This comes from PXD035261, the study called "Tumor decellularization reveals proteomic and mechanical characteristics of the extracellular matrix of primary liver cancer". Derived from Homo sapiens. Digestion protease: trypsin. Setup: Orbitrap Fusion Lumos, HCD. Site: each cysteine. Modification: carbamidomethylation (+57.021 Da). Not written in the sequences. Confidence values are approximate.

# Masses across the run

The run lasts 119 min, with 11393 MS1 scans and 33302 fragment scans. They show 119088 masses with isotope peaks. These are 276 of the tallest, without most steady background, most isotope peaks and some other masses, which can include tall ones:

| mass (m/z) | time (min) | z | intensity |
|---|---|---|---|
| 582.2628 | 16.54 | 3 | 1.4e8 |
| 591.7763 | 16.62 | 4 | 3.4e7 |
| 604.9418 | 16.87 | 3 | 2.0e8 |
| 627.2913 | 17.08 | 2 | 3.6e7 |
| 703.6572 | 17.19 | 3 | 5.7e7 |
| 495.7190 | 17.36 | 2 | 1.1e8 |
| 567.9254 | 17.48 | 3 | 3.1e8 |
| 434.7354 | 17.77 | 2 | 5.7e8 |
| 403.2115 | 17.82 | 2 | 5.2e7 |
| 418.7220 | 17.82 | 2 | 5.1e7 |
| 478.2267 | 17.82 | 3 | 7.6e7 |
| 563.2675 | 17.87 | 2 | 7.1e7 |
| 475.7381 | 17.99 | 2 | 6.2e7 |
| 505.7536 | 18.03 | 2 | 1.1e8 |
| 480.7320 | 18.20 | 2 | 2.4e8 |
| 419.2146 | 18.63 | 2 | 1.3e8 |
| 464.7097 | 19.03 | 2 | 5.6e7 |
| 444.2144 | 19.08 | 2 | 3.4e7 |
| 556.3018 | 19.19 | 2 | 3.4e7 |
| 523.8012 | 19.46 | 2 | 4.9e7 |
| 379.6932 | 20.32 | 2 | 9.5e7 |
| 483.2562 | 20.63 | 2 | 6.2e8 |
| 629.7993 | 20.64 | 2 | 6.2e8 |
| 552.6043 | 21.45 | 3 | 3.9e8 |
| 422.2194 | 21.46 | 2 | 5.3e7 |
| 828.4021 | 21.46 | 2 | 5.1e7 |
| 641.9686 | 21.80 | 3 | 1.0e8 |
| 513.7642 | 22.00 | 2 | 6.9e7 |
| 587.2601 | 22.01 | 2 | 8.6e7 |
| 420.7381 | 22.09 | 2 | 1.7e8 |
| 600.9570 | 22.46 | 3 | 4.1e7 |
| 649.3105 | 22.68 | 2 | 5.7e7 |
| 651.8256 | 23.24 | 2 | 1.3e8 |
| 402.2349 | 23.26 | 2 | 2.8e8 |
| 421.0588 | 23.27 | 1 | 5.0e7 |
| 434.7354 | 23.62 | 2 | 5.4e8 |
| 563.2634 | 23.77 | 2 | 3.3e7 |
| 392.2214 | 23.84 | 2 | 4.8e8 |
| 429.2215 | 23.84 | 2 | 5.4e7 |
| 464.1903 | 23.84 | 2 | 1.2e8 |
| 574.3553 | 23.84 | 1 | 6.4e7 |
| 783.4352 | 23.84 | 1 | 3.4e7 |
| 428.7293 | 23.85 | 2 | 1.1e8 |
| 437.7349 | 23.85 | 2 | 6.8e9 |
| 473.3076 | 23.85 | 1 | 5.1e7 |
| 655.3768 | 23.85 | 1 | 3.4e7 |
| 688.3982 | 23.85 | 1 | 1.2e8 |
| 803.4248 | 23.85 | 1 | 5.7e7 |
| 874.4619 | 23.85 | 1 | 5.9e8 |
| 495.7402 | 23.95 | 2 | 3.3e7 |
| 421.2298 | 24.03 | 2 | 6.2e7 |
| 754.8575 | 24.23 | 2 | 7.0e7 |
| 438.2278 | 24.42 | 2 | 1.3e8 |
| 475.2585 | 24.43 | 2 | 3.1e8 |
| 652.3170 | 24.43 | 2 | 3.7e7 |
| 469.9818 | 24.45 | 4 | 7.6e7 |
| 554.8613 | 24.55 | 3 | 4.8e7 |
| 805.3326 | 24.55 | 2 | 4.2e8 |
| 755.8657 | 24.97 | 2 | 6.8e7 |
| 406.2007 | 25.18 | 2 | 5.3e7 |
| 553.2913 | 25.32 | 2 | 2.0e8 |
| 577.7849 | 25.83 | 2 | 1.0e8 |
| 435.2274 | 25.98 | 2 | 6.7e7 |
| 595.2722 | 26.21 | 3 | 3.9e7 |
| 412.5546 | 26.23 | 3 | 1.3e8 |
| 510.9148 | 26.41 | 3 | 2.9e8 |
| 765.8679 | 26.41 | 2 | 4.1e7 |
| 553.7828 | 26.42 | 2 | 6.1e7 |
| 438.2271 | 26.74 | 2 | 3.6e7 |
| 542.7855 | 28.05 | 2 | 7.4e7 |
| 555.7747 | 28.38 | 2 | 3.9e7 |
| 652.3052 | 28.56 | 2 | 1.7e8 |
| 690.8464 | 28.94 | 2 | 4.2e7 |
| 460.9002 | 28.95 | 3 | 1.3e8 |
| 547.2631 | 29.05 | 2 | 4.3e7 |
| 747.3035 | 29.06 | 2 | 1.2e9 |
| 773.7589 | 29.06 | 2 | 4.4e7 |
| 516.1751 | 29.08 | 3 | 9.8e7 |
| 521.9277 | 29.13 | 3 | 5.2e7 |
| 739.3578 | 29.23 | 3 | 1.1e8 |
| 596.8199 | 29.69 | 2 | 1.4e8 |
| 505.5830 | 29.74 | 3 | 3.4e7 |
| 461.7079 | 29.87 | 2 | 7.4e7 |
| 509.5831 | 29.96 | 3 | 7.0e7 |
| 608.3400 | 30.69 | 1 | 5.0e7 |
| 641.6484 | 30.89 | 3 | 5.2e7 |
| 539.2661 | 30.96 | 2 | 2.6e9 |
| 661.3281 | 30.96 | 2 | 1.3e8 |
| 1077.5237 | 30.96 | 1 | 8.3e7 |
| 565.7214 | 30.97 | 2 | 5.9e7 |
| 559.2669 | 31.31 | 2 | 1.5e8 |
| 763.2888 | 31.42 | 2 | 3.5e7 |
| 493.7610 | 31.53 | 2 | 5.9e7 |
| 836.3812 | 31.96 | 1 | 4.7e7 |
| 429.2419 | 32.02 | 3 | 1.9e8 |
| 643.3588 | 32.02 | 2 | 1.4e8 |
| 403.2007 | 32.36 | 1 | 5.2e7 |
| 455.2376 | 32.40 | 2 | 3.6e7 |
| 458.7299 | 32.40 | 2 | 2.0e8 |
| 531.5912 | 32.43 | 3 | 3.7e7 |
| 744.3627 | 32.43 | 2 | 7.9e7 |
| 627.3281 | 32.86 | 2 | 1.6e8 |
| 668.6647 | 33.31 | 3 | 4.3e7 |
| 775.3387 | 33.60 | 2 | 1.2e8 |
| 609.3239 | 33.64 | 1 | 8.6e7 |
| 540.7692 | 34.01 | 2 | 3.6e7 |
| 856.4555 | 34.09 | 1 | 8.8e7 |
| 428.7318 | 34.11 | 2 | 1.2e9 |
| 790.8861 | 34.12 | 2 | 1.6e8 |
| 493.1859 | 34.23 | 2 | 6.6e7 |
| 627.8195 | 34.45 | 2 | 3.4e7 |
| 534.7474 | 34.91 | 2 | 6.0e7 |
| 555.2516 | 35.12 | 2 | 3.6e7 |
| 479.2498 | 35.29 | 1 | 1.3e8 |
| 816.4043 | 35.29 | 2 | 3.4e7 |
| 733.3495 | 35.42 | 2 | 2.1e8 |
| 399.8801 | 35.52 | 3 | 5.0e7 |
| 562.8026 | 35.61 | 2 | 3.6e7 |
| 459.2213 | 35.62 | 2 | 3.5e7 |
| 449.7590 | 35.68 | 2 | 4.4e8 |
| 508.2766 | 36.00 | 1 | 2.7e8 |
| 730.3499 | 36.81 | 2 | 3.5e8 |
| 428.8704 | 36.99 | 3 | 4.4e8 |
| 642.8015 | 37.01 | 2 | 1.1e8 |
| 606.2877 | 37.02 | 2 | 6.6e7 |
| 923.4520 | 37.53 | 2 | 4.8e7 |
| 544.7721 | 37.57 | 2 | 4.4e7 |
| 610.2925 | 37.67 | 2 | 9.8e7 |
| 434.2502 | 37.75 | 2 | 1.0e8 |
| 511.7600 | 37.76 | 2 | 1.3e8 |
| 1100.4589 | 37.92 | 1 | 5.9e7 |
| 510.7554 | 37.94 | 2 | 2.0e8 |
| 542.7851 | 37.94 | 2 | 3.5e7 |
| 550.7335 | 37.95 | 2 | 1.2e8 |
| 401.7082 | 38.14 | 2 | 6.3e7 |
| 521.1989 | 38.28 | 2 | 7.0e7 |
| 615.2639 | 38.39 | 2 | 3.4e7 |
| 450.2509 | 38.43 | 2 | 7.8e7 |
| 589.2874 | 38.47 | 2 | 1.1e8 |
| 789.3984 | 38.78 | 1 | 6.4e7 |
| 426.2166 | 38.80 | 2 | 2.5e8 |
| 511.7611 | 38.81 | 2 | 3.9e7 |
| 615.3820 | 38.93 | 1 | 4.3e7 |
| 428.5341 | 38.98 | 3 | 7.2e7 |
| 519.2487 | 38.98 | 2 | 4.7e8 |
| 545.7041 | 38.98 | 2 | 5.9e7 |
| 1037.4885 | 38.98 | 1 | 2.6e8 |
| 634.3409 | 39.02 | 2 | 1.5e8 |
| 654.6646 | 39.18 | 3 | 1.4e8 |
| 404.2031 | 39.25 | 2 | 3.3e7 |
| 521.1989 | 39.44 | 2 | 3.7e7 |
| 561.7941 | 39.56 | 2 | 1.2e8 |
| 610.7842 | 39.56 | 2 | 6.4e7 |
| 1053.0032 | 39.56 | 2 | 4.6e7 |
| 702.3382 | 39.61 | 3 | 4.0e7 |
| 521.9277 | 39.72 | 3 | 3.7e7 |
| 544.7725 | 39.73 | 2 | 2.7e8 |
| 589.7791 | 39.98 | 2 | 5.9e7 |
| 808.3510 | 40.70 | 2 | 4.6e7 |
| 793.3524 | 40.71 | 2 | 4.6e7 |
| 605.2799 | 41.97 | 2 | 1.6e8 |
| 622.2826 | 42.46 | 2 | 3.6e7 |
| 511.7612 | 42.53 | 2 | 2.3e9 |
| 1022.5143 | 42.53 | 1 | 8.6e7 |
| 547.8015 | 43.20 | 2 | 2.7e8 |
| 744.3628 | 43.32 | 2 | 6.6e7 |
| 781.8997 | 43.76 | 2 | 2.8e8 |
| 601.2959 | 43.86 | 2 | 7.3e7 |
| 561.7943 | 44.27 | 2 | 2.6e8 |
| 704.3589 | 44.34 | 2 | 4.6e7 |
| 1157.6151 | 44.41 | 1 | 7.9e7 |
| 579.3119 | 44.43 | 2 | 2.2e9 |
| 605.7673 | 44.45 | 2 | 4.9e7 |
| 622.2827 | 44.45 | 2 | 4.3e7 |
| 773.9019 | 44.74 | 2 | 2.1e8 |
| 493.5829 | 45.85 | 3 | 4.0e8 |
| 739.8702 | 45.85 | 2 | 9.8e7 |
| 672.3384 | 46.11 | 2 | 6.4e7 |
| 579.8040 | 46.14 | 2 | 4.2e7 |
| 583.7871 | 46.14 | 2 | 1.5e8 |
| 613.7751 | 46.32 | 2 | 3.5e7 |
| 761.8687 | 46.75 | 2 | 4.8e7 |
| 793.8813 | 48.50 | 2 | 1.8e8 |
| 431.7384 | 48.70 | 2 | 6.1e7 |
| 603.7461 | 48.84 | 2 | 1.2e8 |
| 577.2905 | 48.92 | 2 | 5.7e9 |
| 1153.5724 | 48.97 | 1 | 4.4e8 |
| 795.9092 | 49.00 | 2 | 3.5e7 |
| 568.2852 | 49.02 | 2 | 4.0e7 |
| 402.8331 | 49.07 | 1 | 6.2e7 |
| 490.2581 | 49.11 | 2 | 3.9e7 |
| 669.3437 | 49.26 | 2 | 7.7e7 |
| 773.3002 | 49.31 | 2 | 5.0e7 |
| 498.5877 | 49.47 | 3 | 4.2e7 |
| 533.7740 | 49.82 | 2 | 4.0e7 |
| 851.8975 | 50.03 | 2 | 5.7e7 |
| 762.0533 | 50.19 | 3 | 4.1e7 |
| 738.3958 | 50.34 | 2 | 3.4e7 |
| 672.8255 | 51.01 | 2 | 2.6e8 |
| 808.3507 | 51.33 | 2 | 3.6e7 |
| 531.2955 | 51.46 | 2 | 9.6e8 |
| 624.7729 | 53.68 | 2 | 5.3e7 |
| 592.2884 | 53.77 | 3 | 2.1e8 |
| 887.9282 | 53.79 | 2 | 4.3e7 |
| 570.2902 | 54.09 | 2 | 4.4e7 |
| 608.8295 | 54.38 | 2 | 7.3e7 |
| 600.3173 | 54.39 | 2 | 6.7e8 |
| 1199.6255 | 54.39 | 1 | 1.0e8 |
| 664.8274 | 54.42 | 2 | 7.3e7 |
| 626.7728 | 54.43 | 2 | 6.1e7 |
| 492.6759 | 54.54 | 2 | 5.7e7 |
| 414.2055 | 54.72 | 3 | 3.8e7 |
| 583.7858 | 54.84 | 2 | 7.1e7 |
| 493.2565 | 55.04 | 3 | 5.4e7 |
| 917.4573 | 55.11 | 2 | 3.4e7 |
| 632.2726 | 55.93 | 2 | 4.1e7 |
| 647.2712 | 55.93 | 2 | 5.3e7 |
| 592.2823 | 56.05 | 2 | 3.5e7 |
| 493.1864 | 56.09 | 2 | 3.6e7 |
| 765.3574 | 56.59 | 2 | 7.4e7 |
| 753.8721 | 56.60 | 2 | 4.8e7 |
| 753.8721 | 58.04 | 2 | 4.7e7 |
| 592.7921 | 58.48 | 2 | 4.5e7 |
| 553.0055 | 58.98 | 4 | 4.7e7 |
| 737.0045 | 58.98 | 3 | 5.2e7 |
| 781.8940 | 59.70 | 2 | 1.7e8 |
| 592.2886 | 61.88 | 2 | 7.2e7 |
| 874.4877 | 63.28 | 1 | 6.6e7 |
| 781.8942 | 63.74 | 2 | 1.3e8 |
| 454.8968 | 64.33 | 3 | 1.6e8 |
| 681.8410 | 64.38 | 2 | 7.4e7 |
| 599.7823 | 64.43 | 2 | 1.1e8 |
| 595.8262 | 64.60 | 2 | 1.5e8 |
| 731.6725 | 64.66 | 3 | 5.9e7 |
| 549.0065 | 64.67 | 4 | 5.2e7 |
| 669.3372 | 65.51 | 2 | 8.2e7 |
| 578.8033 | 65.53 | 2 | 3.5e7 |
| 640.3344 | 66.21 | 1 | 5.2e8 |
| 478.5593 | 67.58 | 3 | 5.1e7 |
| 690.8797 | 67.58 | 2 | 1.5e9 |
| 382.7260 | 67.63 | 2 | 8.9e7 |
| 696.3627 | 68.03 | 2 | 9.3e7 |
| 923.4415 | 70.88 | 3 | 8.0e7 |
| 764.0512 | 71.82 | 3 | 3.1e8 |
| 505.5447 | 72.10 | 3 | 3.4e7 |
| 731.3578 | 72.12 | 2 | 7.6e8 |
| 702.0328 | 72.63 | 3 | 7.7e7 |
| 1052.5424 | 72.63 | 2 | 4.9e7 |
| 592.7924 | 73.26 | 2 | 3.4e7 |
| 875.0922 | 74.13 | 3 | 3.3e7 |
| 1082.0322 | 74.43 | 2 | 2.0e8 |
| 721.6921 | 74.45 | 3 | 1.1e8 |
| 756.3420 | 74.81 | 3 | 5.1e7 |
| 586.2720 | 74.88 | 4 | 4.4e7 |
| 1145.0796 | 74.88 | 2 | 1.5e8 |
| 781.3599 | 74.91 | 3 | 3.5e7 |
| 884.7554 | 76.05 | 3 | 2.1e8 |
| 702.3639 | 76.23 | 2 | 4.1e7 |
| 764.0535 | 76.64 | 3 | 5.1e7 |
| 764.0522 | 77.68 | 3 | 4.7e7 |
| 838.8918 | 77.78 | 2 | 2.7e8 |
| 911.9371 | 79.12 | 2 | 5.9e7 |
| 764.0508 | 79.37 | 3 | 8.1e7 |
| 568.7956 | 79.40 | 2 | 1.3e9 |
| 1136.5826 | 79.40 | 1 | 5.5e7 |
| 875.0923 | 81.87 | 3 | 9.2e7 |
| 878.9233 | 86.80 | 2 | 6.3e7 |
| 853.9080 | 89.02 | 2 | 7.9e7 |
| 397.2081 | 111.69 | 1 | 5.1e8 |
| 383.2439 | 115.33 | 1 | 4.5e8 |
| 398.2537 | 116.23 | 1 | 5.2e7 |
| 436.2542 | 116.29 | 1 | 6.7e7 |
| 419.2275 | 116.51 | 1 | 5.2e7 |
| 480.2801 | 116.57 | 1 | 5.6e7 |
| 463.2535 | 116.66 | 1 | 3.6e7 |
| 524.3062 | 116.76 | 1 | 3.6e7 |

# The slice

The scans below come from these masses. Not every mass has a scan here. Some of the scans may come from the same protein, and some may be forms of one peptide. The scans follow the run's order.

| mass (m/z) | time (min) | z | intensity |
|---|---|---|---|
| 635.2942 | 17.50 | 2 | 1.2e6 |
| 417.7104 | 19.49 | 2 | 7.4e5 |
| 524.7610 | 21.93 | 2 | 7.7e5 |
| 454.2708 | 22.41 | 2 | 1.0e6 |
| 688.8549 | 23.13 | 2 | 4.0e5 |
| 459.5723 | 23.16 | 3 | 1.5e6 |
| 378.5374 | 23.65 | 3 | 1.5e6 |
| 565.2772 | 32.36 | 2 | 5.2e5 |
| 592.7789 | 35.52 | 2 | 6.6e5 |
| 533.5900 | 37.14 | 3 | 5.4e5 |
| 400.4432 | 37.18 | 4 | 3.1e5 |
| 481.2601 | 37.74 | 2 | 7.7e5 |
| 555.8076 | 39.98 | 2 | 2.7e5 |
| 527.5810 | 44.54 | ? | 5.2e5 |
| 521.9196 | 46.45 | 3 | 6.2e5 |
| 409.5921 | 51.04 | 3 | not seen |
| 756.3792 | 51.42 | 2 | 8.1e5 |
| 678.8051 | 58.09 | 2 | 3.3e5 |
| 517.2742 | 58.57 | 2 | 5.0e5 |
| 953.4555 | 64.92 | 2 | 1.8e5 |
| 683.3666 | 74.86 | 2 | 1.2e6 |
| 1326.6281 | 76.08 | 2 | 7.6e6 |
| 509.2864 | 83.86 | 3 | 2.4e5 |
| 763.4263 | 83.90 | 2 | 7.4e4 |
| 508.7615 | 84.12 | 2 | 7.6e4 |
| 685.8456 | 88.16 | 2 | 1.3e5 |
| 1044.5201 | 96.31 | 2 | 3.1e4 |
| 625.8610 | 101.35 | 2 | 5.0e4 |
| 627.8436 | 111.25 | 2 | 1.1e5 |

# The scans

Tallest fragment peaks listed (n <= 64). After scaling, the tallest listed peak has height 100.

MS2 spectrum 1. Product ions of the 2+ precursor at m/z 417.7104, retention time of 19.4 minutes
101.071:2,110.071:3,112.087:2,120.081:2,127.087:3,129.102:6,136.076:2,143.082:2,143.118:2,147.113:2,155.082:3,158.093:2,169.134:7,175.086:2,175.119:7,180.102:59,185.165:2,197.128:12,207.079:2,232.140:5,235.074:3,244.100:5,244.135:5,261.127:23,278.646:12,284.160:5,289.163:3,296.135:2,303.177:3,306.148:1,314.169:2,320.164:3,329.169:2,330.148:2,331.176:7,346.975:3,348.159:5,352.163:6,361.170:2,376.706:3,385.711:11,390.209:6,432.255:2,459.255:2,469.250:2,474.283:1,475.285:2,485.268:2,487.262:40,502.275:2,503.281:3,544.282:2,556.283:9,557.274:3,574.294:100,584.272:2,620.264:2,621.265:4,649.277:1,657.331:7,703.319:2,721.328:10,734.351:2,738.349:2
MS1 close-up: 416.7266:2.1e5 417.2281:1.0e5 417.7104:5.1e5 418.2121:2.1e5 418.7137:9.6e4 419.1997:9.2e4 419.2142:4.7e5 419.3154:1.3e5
Proposed peptides:
1) LM[Oxidation]SPTGGR (prob. 0.99)
Fragment assignments: y6 at 574.29; y5 at 487.26; b2 at 261.13; y6-H2O^2+ at 278.65; b2-CH4SO at 197.13; precursor-CH4SO^2+ at 385.71; y7 at 721.33; y6-H2O at 556.28; y1 at 175.12; y7-CH4SO at 657.33; y7-H2O^2+ at 352.16; y4 at 390.21; b3 at 348.16; b3-CH4SO at 284.16; y5^2+ at 244.14; y2 at 232.14; int M[Oxidation]S at 235.07; y3 at 289.16; a3 at 320.16; int M[Oxidation]S-CO at 207.08; y7-CH4SO^2+ at 329.17; b3-H2O at 330.15; y7-H2O at 703.32; y7^2+ at 361.17; R-NH3 immonium at 112.09; y5-H2O at 469.25; y1-NH3 at 158.09

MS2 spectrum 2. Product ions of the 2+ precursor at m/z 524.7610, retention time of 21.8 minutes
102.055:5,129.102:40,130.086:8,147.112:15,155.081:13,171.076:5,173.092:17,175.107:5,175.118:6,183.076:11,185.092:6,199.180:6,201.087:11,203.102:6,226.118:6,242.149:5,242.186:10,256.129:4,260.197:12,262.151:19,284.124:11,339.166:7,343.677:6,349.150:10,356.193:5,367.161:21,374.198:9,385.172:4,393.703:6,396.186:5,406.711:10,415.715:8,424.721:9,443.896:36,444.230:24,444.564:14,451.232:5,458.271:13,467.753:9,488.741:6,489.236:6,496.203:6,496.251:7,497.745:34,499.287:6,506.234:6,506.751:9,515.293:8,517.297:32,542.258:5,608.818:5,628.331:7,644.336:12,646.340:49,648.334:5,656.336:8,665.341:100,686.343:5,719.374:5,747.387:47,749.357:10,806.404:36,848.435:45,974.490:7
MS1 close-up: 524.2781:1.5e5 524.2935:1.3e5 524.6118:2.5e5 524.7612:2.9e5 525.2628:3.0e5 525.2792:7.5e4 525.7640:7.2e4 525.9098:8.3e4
Proposed peptides:
1) EATTEQ[Deamidated]QLK (prob. 0.60)
2) EATTEQQ[Deamidated]LK (prob. 0.40)
The doubt is over which residue is modified.
Fragment assignments (best match): y5 at 646.34; y6 at 747.39; y7 at 848.44; y1-H2O at 129.10; y4 at 517.30; a2 at 173.09; y1 at 147.11; y2 at 260.20; b3-H2O at 284.12; b2-H2O at 183.08; b2 at 201.09; y2-H2O at 242.19; y7^2+ at 424.72; y6^2+ at 374.20; y7-H2O^2+ at 415.72; y1-NH3 at 130.09; y5-H2O at 628.33; y4-H2O at 499.29; y8-H2O^2+ at 451.23; a1 at 102.06; b4-H2O at 385.17

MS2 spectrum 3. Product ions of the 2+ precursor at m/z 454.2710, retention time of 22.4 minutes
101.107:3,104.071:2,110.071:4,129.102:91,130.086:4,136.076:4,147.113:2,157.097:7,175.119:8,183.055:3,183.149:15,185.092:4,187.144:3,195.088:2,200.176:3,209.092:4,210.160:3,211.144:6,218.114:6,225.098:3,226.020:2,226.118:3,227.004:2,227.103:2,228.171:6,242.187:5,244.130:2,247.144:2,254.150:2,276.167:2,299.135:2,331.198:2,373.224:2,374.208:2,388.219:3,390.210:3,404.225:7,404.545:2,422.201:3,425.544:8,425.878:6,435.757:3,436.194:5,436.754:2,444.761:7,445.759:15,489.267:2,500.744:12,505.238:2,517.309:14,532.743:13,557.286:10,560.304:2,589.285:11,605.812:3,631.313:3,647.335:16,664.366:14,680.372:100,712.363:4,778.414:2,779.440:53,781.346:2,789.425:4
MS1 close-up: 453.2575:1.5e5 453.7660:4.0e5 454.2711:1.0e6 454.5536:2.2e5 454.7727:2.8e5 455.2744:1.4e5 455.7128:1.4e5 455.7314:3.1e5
Proposed peptides:
1) KVYIQTR (prob. 0.99)
Fragment assignments: y5 at 680.37; y6 at 779.44; precursor-NH3^2+ at 445.76; y4 at 517.31; y1 at 175.12; y3 at 404.23; b2-NH3 at 211.14; b2 at 228.17; Y immonium at 136.08; b2-H2O at 210.16; a1 at 101.11; a2 at 200.18; y2 at 276.17; b3-NH3 at 374.21; b3-H2O at 373.22

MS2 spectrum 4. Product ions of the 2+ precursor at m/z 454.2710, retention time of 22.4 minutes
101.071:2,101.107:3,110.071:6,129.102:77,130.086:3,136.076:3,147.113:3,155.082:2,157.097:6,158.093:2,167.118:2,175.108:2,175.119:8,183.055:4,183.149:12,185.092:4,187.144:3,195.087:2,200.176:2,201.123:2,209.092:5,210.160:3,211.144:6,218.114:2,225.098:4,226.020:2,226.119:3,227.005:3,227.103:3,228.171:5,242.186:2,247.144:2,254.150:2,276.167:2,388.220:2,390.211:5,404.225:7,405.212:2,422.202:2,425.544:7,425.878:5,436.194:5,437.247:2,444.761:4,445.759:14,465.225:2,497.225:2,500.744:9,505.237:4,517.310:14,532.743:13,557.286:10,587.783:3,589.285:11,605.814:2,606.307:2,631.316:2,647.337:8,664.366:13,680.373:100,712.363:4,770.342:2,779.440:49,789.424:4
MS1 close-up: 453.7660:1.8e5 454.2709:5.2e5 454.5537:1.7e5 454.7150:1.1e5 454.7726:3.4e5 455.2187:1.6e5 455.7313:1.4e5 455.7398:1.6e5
Same precursor as scan 3 and at about the same time. The peaks in common include that scan's b2, y1, y2, y3, y4, y5 and y6.
Proposed peptides:
1) KVYIQTR (prob. 0.99)
Fragment assignments: y5 at 680.37; y6 at 779.44; precursor-NH3^2+ at 445.76; y4 at 517.31; y1 at 175.12; y3 at 404.23; b2-NH3 at 211.14; b2 at 228.17; Y immonium at 136.08; a1 at 101.11; b2-H2O at 210.16; a2 at 200.18; y2 at 276.17; Q immonium at 101.07; y1-NH3 at 158.09; int YIQ at 405.21

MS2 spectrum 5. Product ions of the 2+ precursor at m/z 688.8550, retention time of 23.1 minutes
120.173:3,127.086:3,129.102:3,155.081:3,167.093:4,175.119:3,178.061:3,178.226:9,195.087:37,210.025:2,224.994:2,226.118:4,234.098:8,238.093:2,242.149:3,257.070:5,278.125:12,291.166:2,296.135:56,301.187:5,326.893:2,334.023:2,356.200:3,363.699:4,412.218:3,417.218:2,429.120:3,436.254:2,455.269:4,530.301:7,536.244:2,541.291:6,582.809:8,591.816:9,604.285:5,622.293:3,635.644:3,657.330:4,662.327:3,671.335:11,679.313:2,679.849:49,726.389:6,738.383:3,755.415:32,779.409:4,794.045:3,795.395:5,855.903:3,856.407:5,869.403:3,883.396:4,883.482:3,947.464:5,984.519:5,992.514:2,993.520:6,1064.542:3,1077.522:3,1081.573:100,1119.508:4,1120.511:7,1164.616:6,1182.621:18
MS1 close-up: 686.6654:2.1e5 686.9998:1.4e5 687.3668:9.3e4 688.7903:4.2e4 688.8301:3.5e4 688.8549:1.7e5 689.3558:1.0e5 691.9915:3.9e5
Proposed peptides:
1) GHTPTQPGALNQR (prob. 0.99)
Fragment assignments: y10 at 1081.57; b3 at 296.14; precursor-H2O^2+ at 679.85; b2 at 195.09; y7 at 755.42; y11 at 1182.62; b3-H2O at 278.13; y11^2+ at 591.82; y11-H2O^2+ at 582.81; y4 at 530.30; y10^2+ at 541.29; y11-H2O at 1164.62; b6-H2O at 604.29; y9 at 984.52; int QP at 226.12; a2 at 167.09; int PG-CO at 127.09; b6 at 622.29; y1 at 175.12; int PG at 155.08; y8 at 883.48; y7-NH3 at 738.38; y10-NH3 at 1064.54; int GAL at 242.15; y3 at 417.22

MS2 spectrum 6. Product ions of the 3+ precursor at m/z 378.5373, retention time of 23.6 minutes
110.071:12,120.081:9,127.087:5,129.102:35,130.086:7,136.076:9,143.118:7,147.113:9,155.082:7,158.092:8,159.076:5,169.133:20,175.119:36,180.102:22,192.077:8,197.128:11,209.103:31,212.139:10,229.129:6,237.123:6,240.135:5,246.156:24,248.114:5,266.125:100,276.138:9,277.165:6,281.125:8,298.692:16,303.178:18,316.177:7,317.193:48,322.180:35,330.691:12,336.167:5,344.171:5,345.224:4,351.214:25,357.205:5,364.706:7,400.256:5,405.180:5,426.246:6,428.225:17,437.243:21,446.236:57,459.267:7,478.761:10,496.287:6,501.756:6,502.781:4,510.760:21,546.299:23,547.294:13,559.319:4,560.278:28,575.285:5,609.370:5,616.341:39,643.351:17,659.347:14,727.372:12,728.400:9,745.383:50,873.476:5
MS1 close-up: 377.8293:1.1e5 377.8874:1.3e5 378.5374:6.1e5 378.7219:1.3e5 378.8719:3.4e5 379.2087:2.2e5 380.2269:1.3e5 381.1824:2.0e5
Proposed peptides:
1) LM[Oxidation]KEGLEAAR (prob. 0.99)
Fragment assignments: y4 at 446.24; y7 at 745.38; y3 at 317.19; y6 at 616.34; y1 at 175.12; y2 at 246.16; y9^2+ at 510.76; y8^2+ at 437.24; y4-H2O at 428.23; a5 at 547.29; y7-H2O at 727.37; b2-CH4SO at 197.13; y9-CH4SO^2+ at 478.76; y1-NH3 at 158.09; y2-NH3 at 229.13; y9-H2O^2+ at 501.76; b5 at 575.29; int M[Oxidation]KE at 405.18; y8 at 873.48; precursor-CH4SO^3+ at 357.21; y5 at 559.32

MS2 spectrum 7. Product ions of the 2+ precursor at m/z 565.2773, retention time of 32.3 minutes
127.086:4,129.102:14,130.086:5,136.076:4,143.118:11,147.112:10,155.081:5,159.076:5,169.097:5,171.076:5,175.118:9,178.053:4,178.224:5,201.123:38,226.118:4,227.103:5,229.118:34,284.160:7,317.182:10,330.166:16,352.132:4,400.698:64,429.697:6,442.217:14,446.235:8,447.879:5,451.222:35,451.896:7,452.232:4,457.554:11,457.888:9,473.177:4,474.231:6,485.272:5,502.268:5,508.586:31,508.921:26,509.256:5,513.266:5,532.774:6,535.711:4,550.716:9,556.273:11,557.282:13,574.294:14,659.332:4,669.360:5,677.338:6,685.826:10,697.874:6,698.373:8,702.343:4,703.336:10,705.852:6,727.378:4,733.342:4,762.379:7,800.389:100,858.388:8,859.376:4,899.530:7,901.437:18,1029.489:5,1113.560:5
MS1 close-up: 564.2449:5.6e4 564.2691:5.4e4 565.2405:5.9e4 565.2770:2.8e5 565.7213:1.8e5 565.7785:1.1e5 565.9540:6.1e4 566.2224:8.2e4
Proposed peptides:
1) DLTPEQAAER (prob. 0.99)
Fragment assignments: y7 at 800.39; y7^2+ at 400.70; a2 at 201.12; y8^2+ at 451.22; b2 at 229.12; y8 at 901.44; b3 at 330.17; y5 at 574.29; y8-H2O^2+ at 442.22; precursor-H2O^2+ at 556.27; y6 at 703.34; y1 at 175.12; y4 at 446.24; int PE at 227.10

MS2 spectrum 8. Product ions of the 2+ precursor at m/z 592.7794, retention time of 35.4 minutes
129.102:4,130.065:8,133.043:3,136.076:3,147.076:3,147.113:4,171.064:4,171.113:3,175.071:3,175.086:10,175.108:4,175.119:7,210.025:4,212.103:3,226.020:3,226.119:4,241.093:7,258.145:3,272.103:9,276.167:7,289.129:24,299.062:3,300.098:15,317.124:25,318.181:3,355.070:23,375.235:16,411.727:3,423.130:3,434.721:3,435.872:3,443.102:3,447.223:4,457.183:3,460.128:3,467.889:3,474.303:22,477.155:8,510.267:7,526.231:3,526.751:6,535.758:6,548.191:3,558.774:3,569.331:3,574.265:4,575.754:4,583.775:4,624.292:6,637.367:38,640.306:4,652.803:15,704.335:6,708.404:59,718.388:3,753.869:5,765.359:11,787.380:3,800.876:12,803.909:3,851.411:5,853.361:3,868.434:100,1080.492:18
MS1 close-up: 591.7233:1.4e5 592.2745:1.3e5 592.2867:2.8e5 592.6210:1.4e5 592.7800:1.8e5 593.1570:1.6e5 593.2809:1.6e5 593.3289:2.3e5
Proposed peptides:
1) NWCSYVVTR (prob. 0.98)
Fragment assignments: y5 at 637.37; y4 at 474.30; y3 at 375.24; y2 at 276.17; y1 at 175.12; y8^2+ at 535.76; y8-H2O^2+ at 526.75; precursor-H2O^2+ at 583.78; Y immonium at 136.08; b4 at 548.19; C(cam) immonium at 133.04

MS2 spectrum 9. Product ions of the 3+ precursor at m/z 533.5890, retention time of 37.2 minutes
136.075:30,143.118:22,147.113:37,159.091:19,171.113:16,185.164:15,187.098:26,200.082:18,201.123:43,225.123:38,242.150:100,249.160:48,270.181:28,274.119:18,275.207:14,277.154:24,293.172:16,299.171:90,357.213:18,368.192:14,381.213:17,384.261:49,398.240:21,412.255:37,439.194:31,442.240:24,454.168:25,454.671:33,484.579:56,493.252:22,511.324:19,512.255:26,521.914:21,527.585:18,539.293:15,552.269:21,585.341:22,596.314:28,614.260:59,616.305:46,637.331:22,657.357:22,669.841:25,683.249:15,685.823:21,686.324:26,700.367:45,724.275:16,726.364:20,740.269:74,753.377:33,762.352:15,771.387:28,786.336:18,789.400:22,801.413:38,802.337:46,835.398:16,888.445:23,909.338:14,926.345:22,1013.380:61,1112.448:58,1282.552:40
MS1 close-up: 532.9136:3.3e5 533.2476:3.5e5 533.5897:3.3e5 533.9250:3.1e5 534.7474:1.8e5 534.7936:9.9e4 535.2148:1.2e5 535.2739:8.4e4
Proposed peptides:
1) DIHM[Oxidation]TPSTDFYKK (prob. 0.99)
Fragment assignments: b5 at 614.26; y5 at 700.37; a2 at 201.12; y6 at 801.41; y1 at 147.11; Y immonium at 136.08; precursor-CH4SO^3+ at 512.26; y11^2+ isotope at 686.32; y7 at 888.45; y8^2+ at 493.25; y4 at 585.34; y11^2+ at 685.82; precursor-H2O^3+ at 527.59; b8-CH4SO at 835.40; y4^2+ at 293.17; y2 at 275.21

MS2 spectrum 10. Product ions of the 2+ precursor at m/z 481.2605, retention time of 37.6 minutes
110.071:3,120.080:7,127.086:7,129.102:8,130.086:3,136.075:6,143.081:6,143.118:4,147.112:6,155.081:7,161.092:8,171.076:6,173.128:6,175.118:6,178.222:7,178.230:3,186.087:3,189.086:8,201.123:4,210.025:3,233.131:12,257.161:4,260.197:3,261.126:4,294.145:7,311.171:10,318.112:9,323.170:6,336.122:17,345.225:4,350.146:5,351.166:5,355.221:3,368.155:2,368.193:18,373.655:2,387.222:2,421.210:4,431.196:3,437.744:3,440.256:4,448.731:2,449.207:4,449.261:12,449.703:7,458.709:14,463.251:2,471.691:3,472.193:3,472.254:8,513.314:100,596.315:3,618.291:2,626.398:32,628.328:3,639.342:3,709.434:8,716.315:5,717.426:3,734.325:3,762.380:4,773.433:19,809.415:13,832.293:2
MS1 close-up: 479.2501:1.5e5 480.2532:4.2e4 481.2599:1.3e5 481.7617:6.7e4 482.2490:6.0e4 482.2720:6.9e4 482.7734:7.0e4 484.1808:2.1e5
Proposed peptides:
1) STM[Oxidation]LPAAVR (prob. 0.99)
Fragment assignments: y5 at 513.31; y6 at 626.40; y7 at 773.43; b3 at 336.12; precursor-CH4SO^2+ at 449.26; int M[Oxidation]L-CO at 233.13; b3-H2O at 318.11; b2 at 189.09; y7-CH4SO at 709.43; a2 at 161.09; precursor-H2O^2+ at 472.25; y1 at 175.12; b2-H2O at 171.08; int AA at 143.08; int M[Oxidation]L at 261.13; y5^2+ at 257.16; a4 at 421.21; y3 at 345.23; b4 at 449.21; y8^2+ at 437.74; b4-H2O at 431.20; y7-CH4SO^2+ at 355.22; y7^2+ at 387.22

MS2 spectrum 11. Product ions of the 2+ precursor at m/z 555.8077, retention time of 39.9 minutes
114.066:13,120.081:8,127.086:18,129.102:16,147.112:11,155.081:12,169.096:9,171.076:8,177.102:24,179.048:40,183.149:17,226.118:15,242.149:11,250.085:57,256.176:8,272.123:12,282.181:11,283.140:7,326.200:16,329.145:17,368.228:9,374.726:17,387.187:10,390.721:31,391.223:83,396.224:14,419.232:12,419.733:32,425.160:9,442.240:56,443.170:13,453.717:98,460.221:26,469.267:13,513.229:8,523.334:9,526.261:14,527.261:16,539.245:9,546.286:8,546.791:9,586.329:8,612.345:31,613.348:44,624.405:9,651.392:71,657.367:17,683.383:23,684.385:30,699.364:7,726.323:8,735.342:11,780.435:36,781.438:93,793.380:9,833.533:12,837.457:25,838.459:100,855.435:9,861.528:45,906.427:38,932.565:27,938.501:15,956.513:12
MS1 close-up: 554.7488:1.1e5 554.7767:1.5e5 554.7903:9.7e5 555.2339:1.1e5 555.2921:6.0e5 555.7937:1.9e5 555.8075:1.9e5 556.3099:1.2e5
Proposed peptides:
1) VRPAVQPIAC (prob. 0.99)
Fragment assignments: b6 at 651.39; y2 at 250.09; b8 at 861.53; y1 at 179.05; b9 at 932.57; y4 at 460.22; b7^2+ at 374.73; b6^2+ at 326.20; int PAVQ at 396.22; a8 at 833.53; int PIA at 282.18; b5 at 523.33; y8 at 855.44; b2 at 256.18

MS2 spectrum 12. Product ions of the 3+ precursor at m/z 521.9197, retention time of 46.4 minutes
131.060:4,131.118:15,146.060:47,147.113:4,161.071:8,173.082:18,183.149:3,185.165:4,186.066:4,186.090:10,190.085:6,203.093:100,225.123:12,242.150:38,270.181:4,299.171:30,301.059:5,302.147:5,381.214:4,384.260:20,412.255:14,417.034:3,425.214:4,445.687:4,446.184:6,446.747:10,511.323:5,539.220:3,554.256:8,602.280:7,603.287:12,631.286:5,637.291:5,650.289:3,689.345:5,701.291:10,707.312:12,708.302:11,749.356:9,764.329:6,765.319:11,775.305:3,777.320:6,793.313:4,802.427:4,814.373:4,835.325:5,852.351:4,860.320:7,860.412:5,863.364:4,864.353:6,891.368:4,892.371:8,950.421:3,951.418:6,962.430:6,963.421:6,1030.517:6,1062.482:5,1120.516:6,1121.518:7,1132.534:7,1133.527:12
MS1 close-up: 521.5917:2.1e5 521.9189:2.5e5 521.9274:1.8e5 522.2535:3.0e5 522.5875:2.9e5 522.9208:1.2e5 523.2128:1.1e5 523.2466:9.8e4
Proposed peptides:
1) SQHGEPLLM[Oxidation]EYSR as its M+1 isotope (prob. 0.50)
Fragment assignments: y5 at 701.29; b7 at 749.36; y4 at 554.26; b10-H2O isotope at 1121.52; b10-H2O at 1120.52; y5-CH4SO at 637.29; y6 at 814.37; y3 at 425.21; b5 at 539.22

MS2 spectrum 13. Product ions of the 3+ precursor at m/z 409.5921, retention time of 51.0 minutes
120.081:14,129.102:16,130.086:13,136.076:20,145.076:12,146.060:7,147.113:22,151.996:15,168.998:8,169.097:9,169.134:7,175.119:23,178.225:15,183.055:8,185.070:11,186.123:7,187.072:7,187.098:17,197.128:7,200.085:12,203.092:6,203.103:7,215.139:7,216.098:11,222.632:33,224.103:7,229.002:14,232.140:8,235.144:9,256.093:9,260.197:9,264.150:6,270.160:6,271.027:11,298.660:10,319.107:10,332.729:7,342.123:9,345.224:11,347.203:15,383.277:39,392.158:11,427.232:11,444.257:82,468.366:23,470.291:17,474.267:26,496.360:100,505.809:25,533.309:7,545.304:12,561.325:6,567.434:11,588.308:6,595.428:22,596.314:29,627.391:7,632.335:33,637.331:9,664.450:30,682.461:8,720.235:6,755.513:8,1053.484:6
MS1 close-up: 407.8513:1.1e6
Proposed peptides:
1) RLLIVSTPTAR (prob. 0.99)
Fragment assignments: b4 at 496.36; y4 at 444.26; b3 at 383.28; y4^2+ at 222.63; y6 at 632.34; b6-H2O at 664.45; y1 at 175.12; a4 at 468.37; b5 at 595.43; y3 at 347.20; y5 at 545.30; y4-NH3 at 427.23; a5 at 567.43; b6 at 682.46; b6-H2O^2+ at 332.73; y5-H2O^2+ at 264.15

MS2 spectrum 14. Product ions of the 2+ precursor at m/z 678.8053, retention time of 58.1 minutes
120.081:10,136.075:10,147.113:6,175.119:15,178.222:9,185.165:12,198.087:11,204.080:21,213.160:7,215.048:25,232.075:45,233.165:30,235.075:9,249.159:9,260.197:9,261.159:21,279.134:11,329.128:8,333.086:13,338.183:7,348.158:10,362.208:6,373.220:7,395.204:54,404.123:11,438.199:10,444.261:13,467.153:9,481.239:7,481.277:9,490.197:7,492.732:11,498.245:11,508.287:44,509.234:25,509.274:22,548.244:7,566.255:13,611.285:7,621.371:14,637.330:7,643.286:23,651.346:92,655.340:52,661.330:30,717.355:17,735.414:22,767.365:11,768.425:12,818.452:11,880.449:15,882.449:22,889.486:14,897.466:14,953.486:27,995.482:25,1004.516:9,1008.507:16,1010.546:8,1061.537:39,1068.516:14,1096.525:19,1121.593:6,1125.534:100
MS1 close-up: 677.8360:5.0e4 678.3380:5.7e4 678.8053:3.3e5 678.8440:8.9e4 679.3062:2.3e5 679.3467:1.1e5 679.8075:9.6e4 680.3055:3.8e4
Proposed peptides:
1) ACGDAM[Oxidation]NLLGYR (prob. 0.99)
Fragment assignments: y10 at 1125.53; y3 at 395.20; b2 at 232.08; y4 at 508.29; y10-CH4SO at 1061.54; y8 at 953.49; y11^2+ at 643.29; y6 at 735.41; y7 at 882.45; a2 at 204.08; y1 at 175.12; y8-CH4SO at 889.49; y9 at 1068.52; y5 at 621.37; int CGD at 333.09; b4 at 404.12; y7-CH4SO at 818.45; Y immonium at 136.08; y9-CH4SO at 1004.52; y2 at 338.18; y11-CH4SO^2+ at 611.29

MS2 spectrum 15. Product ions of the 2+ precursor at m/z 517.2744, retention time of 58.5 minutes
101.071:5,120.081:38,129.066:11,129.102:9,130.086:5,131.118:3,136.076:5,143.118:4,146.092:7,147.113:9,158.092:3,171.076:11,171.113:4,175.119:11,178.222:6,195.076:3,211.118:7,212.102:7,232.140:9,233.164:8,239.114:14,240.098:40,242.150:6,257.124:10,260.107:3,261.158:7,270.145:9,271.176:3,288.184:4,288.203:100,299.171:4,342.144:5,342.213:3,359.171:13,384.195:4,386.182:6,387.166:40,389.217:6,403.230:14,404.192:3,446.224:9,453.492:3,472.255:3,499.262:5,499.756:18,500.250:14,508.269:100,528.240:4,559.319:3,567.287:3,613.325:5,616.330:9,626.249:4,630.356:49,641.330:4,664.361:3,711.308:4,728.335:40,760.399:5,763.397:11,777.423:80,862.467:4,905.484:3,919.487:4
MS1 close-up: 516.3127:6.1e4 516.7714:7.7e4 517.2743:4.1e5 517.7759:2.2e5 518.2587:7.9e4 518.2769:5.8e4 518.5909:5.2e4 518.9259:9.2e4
Proposed peptides:
1) QQFLNDLR (prob. 0.99)
Fragment assignments: y2 at 288.20; precursor-H2O^2+ at 508.27; y6 at 777.42; y5 at 630.36; b2-NH3 at 240.10; b6-H2O at 728.34; b3-NH3 at 387.17; F immonium at 120.08; b2-H2O at 239.11; b4-NH3 at 500.25; y3 at 403.23; y1 at 175.12; b2 at 257.12; int FL-CO at 233.16; int FL at 261.16; y6^2+ at 389.22; b3-H2O at 386.18; a1 at 101.07; y6-NH3 at 760.40; y5-NH3 at 613.33; b4-H2O at 499.26; y7 at 905.48; y2-NH3 at 271.18; b3 at 404.19; y1-NH3 at 158.09

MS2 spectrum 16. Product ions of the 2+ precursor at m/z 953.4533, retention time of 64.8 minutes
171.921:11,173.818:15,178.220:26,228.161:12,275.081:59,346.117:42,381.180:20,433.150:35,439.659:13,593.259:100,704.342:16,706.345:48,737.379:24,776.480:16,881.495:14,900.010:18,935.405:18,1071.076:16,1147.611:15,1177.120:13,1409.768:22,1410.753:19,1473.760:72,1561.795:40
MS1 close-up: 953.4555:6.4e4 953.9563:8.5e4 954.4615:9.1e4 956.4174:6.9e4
Proposed peptides:
1) NCASPSAASQLILPDSM[Oxidation]K (prob. 0.90)
Fragment assignments: y5 at 593.26; y14 at 1473.76; b2 at 275.08; y6 at 706.35; b3 at 346.12; b4 at 433.15; y14^2+ at 737.38; y14-CH4SO at 1409.77; y3 at 381.18; y10 at 1147.61

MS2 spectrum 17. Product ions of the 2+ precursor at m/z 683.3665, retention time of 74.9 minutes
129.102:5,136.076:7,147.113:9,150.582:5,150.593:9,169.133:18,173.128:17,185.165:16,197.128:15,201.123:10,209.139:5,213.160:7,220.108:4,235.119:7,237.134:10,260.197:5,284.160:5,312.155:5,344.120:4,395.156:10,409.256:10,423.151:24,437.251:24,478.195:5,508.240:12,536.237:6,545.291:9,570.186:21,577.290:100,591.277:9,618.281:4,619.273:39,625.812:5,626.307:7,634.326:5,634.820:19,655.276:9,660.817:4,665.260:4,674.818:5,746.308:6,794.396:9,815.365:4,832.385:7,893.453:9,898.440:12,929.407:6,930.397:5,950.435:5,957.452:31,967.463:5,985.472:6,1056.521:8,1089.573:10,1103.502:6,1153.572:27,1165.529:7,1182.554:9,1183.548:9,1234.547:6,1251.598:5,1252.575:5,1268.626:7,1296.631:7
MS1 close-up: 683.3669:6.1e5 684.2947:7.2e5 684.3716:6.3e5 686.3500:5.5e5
Proposed peptides:
1) VLPVYM[Oxidation]NCLLK (prob. 0.99)
Fragment assignments: y9^2+ at 577.29; y7 at 957.45; y9 at 1153.57; a2 at 185.17; y9-CH4SO at 1089.57; y1 at 147.11; y7-CH4SO at 893.45; y9-CH4SO^2+ at 545.29; y6 at 794.40; y8 at 1056.52; Y immonium at 136.08; b2 at 213.16; y2 at 260.20; y1-H2O at 129.10

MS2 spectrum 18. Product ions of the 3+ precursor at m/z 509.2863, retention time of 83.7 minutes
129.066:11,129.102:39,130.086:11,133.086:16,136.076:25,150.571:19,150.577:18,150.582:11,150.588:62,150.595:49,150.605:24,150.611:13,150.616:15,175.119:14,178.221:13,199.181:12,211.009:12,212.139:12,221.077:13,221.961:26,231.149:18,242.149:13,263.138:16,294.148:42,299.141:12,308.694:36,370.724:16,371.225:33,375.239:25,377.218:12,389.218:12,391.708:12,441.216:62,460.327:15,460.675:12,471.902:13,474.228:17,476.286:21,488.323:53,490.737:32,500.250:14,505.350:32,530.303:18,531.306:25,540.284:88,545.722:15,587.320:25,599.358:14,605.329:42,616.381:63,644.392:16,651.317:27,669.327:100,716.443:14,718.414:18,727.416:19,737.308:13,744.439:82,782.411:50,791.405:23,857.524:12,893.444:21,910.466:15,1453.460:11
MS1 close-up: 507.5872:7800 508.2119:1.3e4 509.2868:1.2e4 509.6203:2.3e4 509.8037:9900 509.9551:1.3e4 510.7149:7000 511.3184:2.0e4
Proposed peptides:
1) KVFLQQLEVFM[Oxidation]K (prob. 0.99)
Fragment assignments: y5 at 669.33; y4 at 540.28; b6 at 744.44; b5 at 616.38; y3 at 441.22; b4 at 488.32; y6 at 782.41; y2 at 294.15; y5-CH4SO at 605.33; y1-H2O at 129.10; b5^2+ at 308.69; y5-H2O at 651.32; b3 at 375.24; y7-NH3 at 893.44; y4-CH4SO at 476.29; b6-NH3 at 727.42; y6-CH4SO at 718.41; a4 at 460.33; y7 at 910.47; b5-NH3 at 599.36; a6 at 716.44; int LQ at 242.15; y3-CH4SO at 377.22; y6^2+ at 391.71; b7 at 857.52; int FLQ at 389.22; y1-NH3 at 130.09

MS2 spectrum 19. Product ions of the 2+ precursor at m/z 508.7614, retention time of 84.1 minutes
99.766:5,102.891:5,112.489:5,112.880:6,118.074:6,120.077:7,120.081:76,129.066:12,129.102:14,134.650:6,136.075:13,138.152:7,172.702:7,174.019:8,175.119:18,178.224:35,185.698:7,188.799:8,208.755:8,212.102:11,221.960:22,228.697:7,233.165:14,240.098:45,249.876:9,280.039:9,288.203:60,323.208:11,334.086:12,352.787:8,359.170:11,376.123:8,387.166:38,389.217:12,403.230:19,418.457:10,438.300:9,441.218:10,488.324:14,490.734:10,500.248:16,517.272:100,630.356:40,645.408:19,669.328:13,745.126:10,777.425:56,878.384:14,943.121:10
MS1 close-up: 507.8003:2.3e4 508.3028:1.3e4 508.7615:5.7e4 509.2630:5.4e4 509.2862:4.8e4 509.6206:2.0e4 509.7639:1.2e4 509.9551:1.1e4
Compared with scan 15, the neutral mass is about 17.03 Da lighter. The peaks in common include scan 15's y1, y2, y3, y5, y6 and y6^2+. Moved by the same mass: that scan's b2 to 240.10, b3 to 387.17.
Proposed peptides:
1) [Gln->pyro-Glu]-QQFLNDLR (prob. 0.99)
Fragment assignments: y4 at 517.27; F immonium at 120.08; y2 at 288.20; y6 at 777.43; b2 at 240.10; y5 at 630.36; b3 at 387.17; y3 at 403.23; y1 at 175.12; b4 at 500.25; y6^2+ at 389.22; a2 at 212.10; a3 at 359.17

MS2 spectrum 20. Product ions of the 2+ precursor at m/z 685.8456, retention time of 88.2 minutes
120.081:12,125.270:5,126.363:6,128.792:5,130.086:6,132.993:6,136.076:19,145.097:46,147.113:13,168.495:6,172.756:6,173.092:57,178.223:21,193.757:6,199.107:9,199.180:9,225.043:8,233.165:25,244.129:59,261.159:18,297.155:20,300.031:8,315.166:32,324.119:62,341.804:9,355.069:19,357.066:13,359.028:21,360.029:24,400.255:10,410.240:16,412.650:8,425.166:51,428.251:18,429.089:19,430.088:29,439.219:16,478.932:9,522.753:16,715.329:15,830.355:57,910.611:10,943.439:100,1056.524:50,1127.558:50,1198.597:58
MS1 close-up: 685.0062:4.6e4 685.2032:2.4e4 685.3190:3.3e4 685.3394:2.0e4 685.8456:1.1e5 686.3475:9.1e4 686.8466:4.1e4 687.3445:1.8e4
Proposed peptides:
1) TAAALLDQ[Deamidated]FYEK (prob. 0.98)
Fragment assignments: y7 at 943.44; b3 at 244.13; y10 at 1198.60; b2 at 173.09; y6 at 830.36; y8 at 1056.52; y9 at 1127.56; a2 at 145.10; b4 at 315.17; b4-H2O at 297.16; Y immonium at 136.08; b5 at 428.25; b5-H2O at 410.24; y3 at 439.22; y5 at 715.33; y1 at 147.11; F immonium at 120.08; a5 at 400.26; y1-NH3 at 130.09

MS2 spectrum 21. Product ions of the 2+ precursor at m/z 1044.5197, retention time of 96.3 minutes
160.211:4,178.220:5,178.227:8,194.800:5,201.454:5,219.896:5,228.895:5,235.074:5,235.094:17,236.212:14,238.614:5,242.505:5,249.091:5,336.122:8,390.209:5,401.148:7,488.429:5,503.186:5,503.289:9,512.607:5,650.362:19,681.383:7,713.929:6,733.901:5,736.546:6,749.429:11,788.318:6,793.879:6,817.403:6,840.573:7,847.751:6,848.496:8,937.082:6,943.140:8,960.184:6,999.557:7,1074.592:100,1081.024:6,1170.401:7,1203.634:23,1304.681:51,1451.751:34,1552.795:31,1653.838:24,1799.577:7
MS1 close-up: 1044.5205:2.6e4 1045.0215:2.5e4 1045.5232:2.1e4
Proposed peptides:
1) SISM[Oxidation]TTFTEPEVVFLQSR (prob. 0.99)
Fragment assignments: y9 at 1074.59; y11 at 1304.68; y12 at 1451.75; y13 at 1552.80; y14 at 1653.84; y10 at 1203.63; y5 at 650.36; y6 at 749.43; y4 at 503.29; int SM[Oxidation]T at 336.12; y7 at 848.50; int SM[Oxidation] at 235.07; y3 at 390.21; int M[Oxidation]T at 249.09

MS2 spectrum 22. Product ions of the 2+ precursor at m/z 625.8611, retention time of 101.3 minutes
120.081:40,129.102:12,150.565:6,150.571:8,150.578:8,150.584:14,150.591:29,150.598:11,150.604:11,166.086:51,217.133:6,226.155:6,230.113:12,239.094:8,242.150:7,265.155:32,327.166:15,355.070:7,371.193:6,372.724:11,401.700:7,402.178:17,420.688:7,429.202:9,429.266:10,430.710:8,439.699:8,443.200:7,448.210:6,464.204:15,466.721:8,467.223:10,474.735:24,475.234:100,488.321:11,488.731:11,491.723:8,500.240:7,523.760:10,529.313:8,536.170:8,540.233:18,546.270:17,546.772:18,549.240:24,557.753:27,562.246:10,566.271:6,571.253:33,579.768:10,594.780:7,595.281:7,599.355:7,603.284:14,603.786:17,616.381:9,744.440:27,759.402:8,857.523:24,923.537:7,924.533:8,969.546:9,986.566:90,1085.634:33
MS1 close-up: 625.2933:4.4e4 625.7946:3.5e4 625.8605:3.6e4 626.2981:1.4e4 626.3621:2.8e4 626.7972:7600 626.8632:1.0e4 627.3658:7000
Compared with scan 18, this peptide measures about 275.13 Da lighter. Recurring here: scan 18's b4, b5, b6 and b7. Moved by the same mass: scan 18's y3 to 166.09 (y1 here), y4 to 265.16 (y2 here).
Proposed peptides:
1) KVFLQQLEVF (prob. 0.99)
Fragment assignments: b8 at 986.57; y1 at 166.09; F immonium at 120.08; b9 at 1085.63; y2 at 265.16; b6 at 744.44; b7 at 857.52; b6^2+ at 372.72; b4 at 488.32; b7^2+ at 429.27; b8-NH3 at 969.55; b5 at 616.38; b5-NH3 at 599.36; int QLE at 371.19

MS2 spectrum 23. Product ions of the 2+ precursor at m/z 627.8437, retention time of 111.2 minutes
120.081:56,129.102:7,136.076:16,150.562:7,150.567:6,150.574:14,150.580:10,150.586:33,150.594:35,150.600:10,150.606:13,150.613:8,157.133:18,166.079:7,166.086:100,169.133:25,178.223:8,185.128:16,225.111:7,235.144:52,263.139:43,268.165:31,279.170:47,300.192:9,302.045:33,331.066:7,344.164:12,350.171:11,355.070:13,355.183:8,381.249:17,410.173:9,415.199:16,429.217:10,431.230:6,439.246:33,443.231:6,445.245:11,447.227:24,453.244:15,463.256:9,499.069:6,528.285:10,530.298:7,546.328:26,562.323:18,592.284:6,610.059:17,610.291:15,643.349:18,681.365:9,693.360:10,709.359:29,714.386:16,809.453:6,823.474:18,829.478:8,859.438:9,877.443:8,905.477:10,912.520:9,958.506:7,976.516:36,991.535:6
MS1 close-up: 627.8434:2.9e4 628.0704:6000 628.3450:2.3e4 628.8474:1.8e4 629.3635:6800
Proposed peptides:
1) YVSLVM[Oxidation]PVALF (prob. 0.99)
Fragment assignments: y1 at 166.09; F immonium at 120.08; a2 at 235.14; y2 at 279.17; b2 at 263.14; b9 at 976.52; int PVA at 268.17; b6 at 709.36; y5 at 546.33; int SLVM[Oxidation] at 447.23; int AL-CO at 157.13; b5 at 562.32; int PVAL at 381.25; Y immonium at 136.08; int M[Oxidation]PVA at 415.20; int AL at 185.13; int VM[Oxidation]P at 344.16; b3 at 350.17; b4-H2O at 445.25; b8 at 905.48; y6 at 693.36; int VSL at 300.19; a6 at 681.37; b9-CH4SO at 912.52; b4 at 463.26; b9-H2O at 958.51; int VM[Oxidation]PV at 443.23

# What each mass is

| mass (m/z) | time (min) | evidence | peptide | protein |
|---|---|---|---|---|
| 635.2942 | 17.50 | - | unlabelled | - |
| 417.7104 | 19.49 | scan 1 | LM[Oxidation]SPTGGR | SEC24A (or a close relative) |
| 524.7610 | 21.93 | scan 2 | EATTEQ[Deamidated]QLK (site uncertain) | BHMT |
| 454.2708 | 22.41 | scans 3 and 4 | KVYIQTR | ADAMTSL1 |
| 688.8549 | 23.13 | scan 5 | GHTPTQPGALNQR | HSPG2 |
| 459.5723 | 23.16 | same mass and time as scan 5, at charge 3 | GHTPTQPGALNQR | HSPG2 |
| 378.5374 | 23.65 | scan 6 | LM[Oxidation]KEGLEAAR | BHMT |
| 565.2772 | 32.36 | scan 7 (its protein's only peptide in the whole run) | DLTPEQAAER | GALT (rests on one peptide) |
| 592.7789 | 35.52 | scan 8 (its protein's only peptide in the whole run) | NWCSYVVTR | EMID1 (rests on one peptide) |
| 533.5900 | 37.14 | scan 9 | DIHM[Oxidation]TPSTDFYKK | SEC24A |
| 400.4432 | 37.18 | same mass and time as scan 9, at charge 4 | DIHM[Oxidation]TPSTDFYKK | SEC24A |
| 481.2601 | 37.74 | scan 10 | STM[Oxidation]LPAAVR | SEC24D |
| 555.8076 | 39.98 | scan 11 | VRPAVQPIAC | ADAMTSL1 |
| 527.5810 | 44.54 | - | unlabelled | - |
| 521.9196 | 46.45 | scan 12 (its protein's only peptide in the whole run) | SQHGEPLLM[Oxidation]EYSR as its M+1 isotope (only a guess) | GALT, if the peptide is right (rests on one peptide) |
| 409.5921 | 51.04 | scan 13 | RLLIVSTPTAR | SRPX |
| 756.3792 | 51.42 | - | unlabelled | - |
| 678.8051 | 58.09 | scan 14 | ACGDAM[Oxidation]NLLGYR | CHST4 |
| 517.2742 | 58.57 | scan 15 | QQFLNDLR | SEC24D |
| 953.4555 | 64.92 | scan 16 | NCASPSAASQLILPDSM[Oxidation]K | SEC24D |
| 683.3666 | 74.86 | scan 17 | VLPVYM[Oxidation]NCLLK | SEC24D |
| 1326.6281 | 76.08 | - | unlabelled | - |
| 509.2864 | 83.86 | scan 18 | KVFLQQLEVFM[Oxidation]K | BHMT |
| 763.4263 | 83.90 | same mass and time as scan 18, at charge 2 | KVFLQQLEVFM[Oxidation]K | BHMT |
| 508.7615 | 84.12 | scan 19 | [Gln->pyro-Glu]-QQFLNDLR | SEC24D |
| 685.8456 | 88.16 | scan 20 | TAAALLDQ[Deamidated]FYEK | SRPX |
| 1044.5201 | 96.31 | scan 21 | SISM[Oxidation]TTFTEPEVVFLQSR | AGFG2 |
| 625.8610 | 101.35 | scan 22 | KVFLQQLEVF | BHMT |
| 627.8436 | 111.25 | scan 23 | YVSLVM[Oxidation]PVALF | SRPX |

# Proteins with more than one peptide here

- Scans 1 and 9: 2 peptides of Protein transport protein Sec24A (SEC24A, O95486). These scans cover residues 626-633 and 663-675 of its 1093 residues. 1 of the peptides could also come from a close relative.
- Scans 2, 6, 18 and 22: 4 peptides of Betaine--homocysteine S-methyltransferase 1 (BHMT, Q93088). These scans cover residues 139-150, 230-239 and 387-395 of its 406 residues.
- Scans 3, 4 and 11: 2 peptides of ADAMTS-like protein 1 (ADAMTSL1, Q8N6G6). These scans cover residues 868-874 and 1531-1540 of its 1762 residues.
- Scans 10, 15, 16, 17 and 19: 4 peptides of Protein transport protein Sec24D (SEC24D, O94855). These scans cover residues 671-678, 823-851 and 899-907 of its 1032 residues.
- Scans 13, 20 and 23: 3 peptides of Sushi repeat-containing protein SRPX (SRPX, P78539). These scans cover residues 328-339, 341-351 and 429-439 of its 464 residues.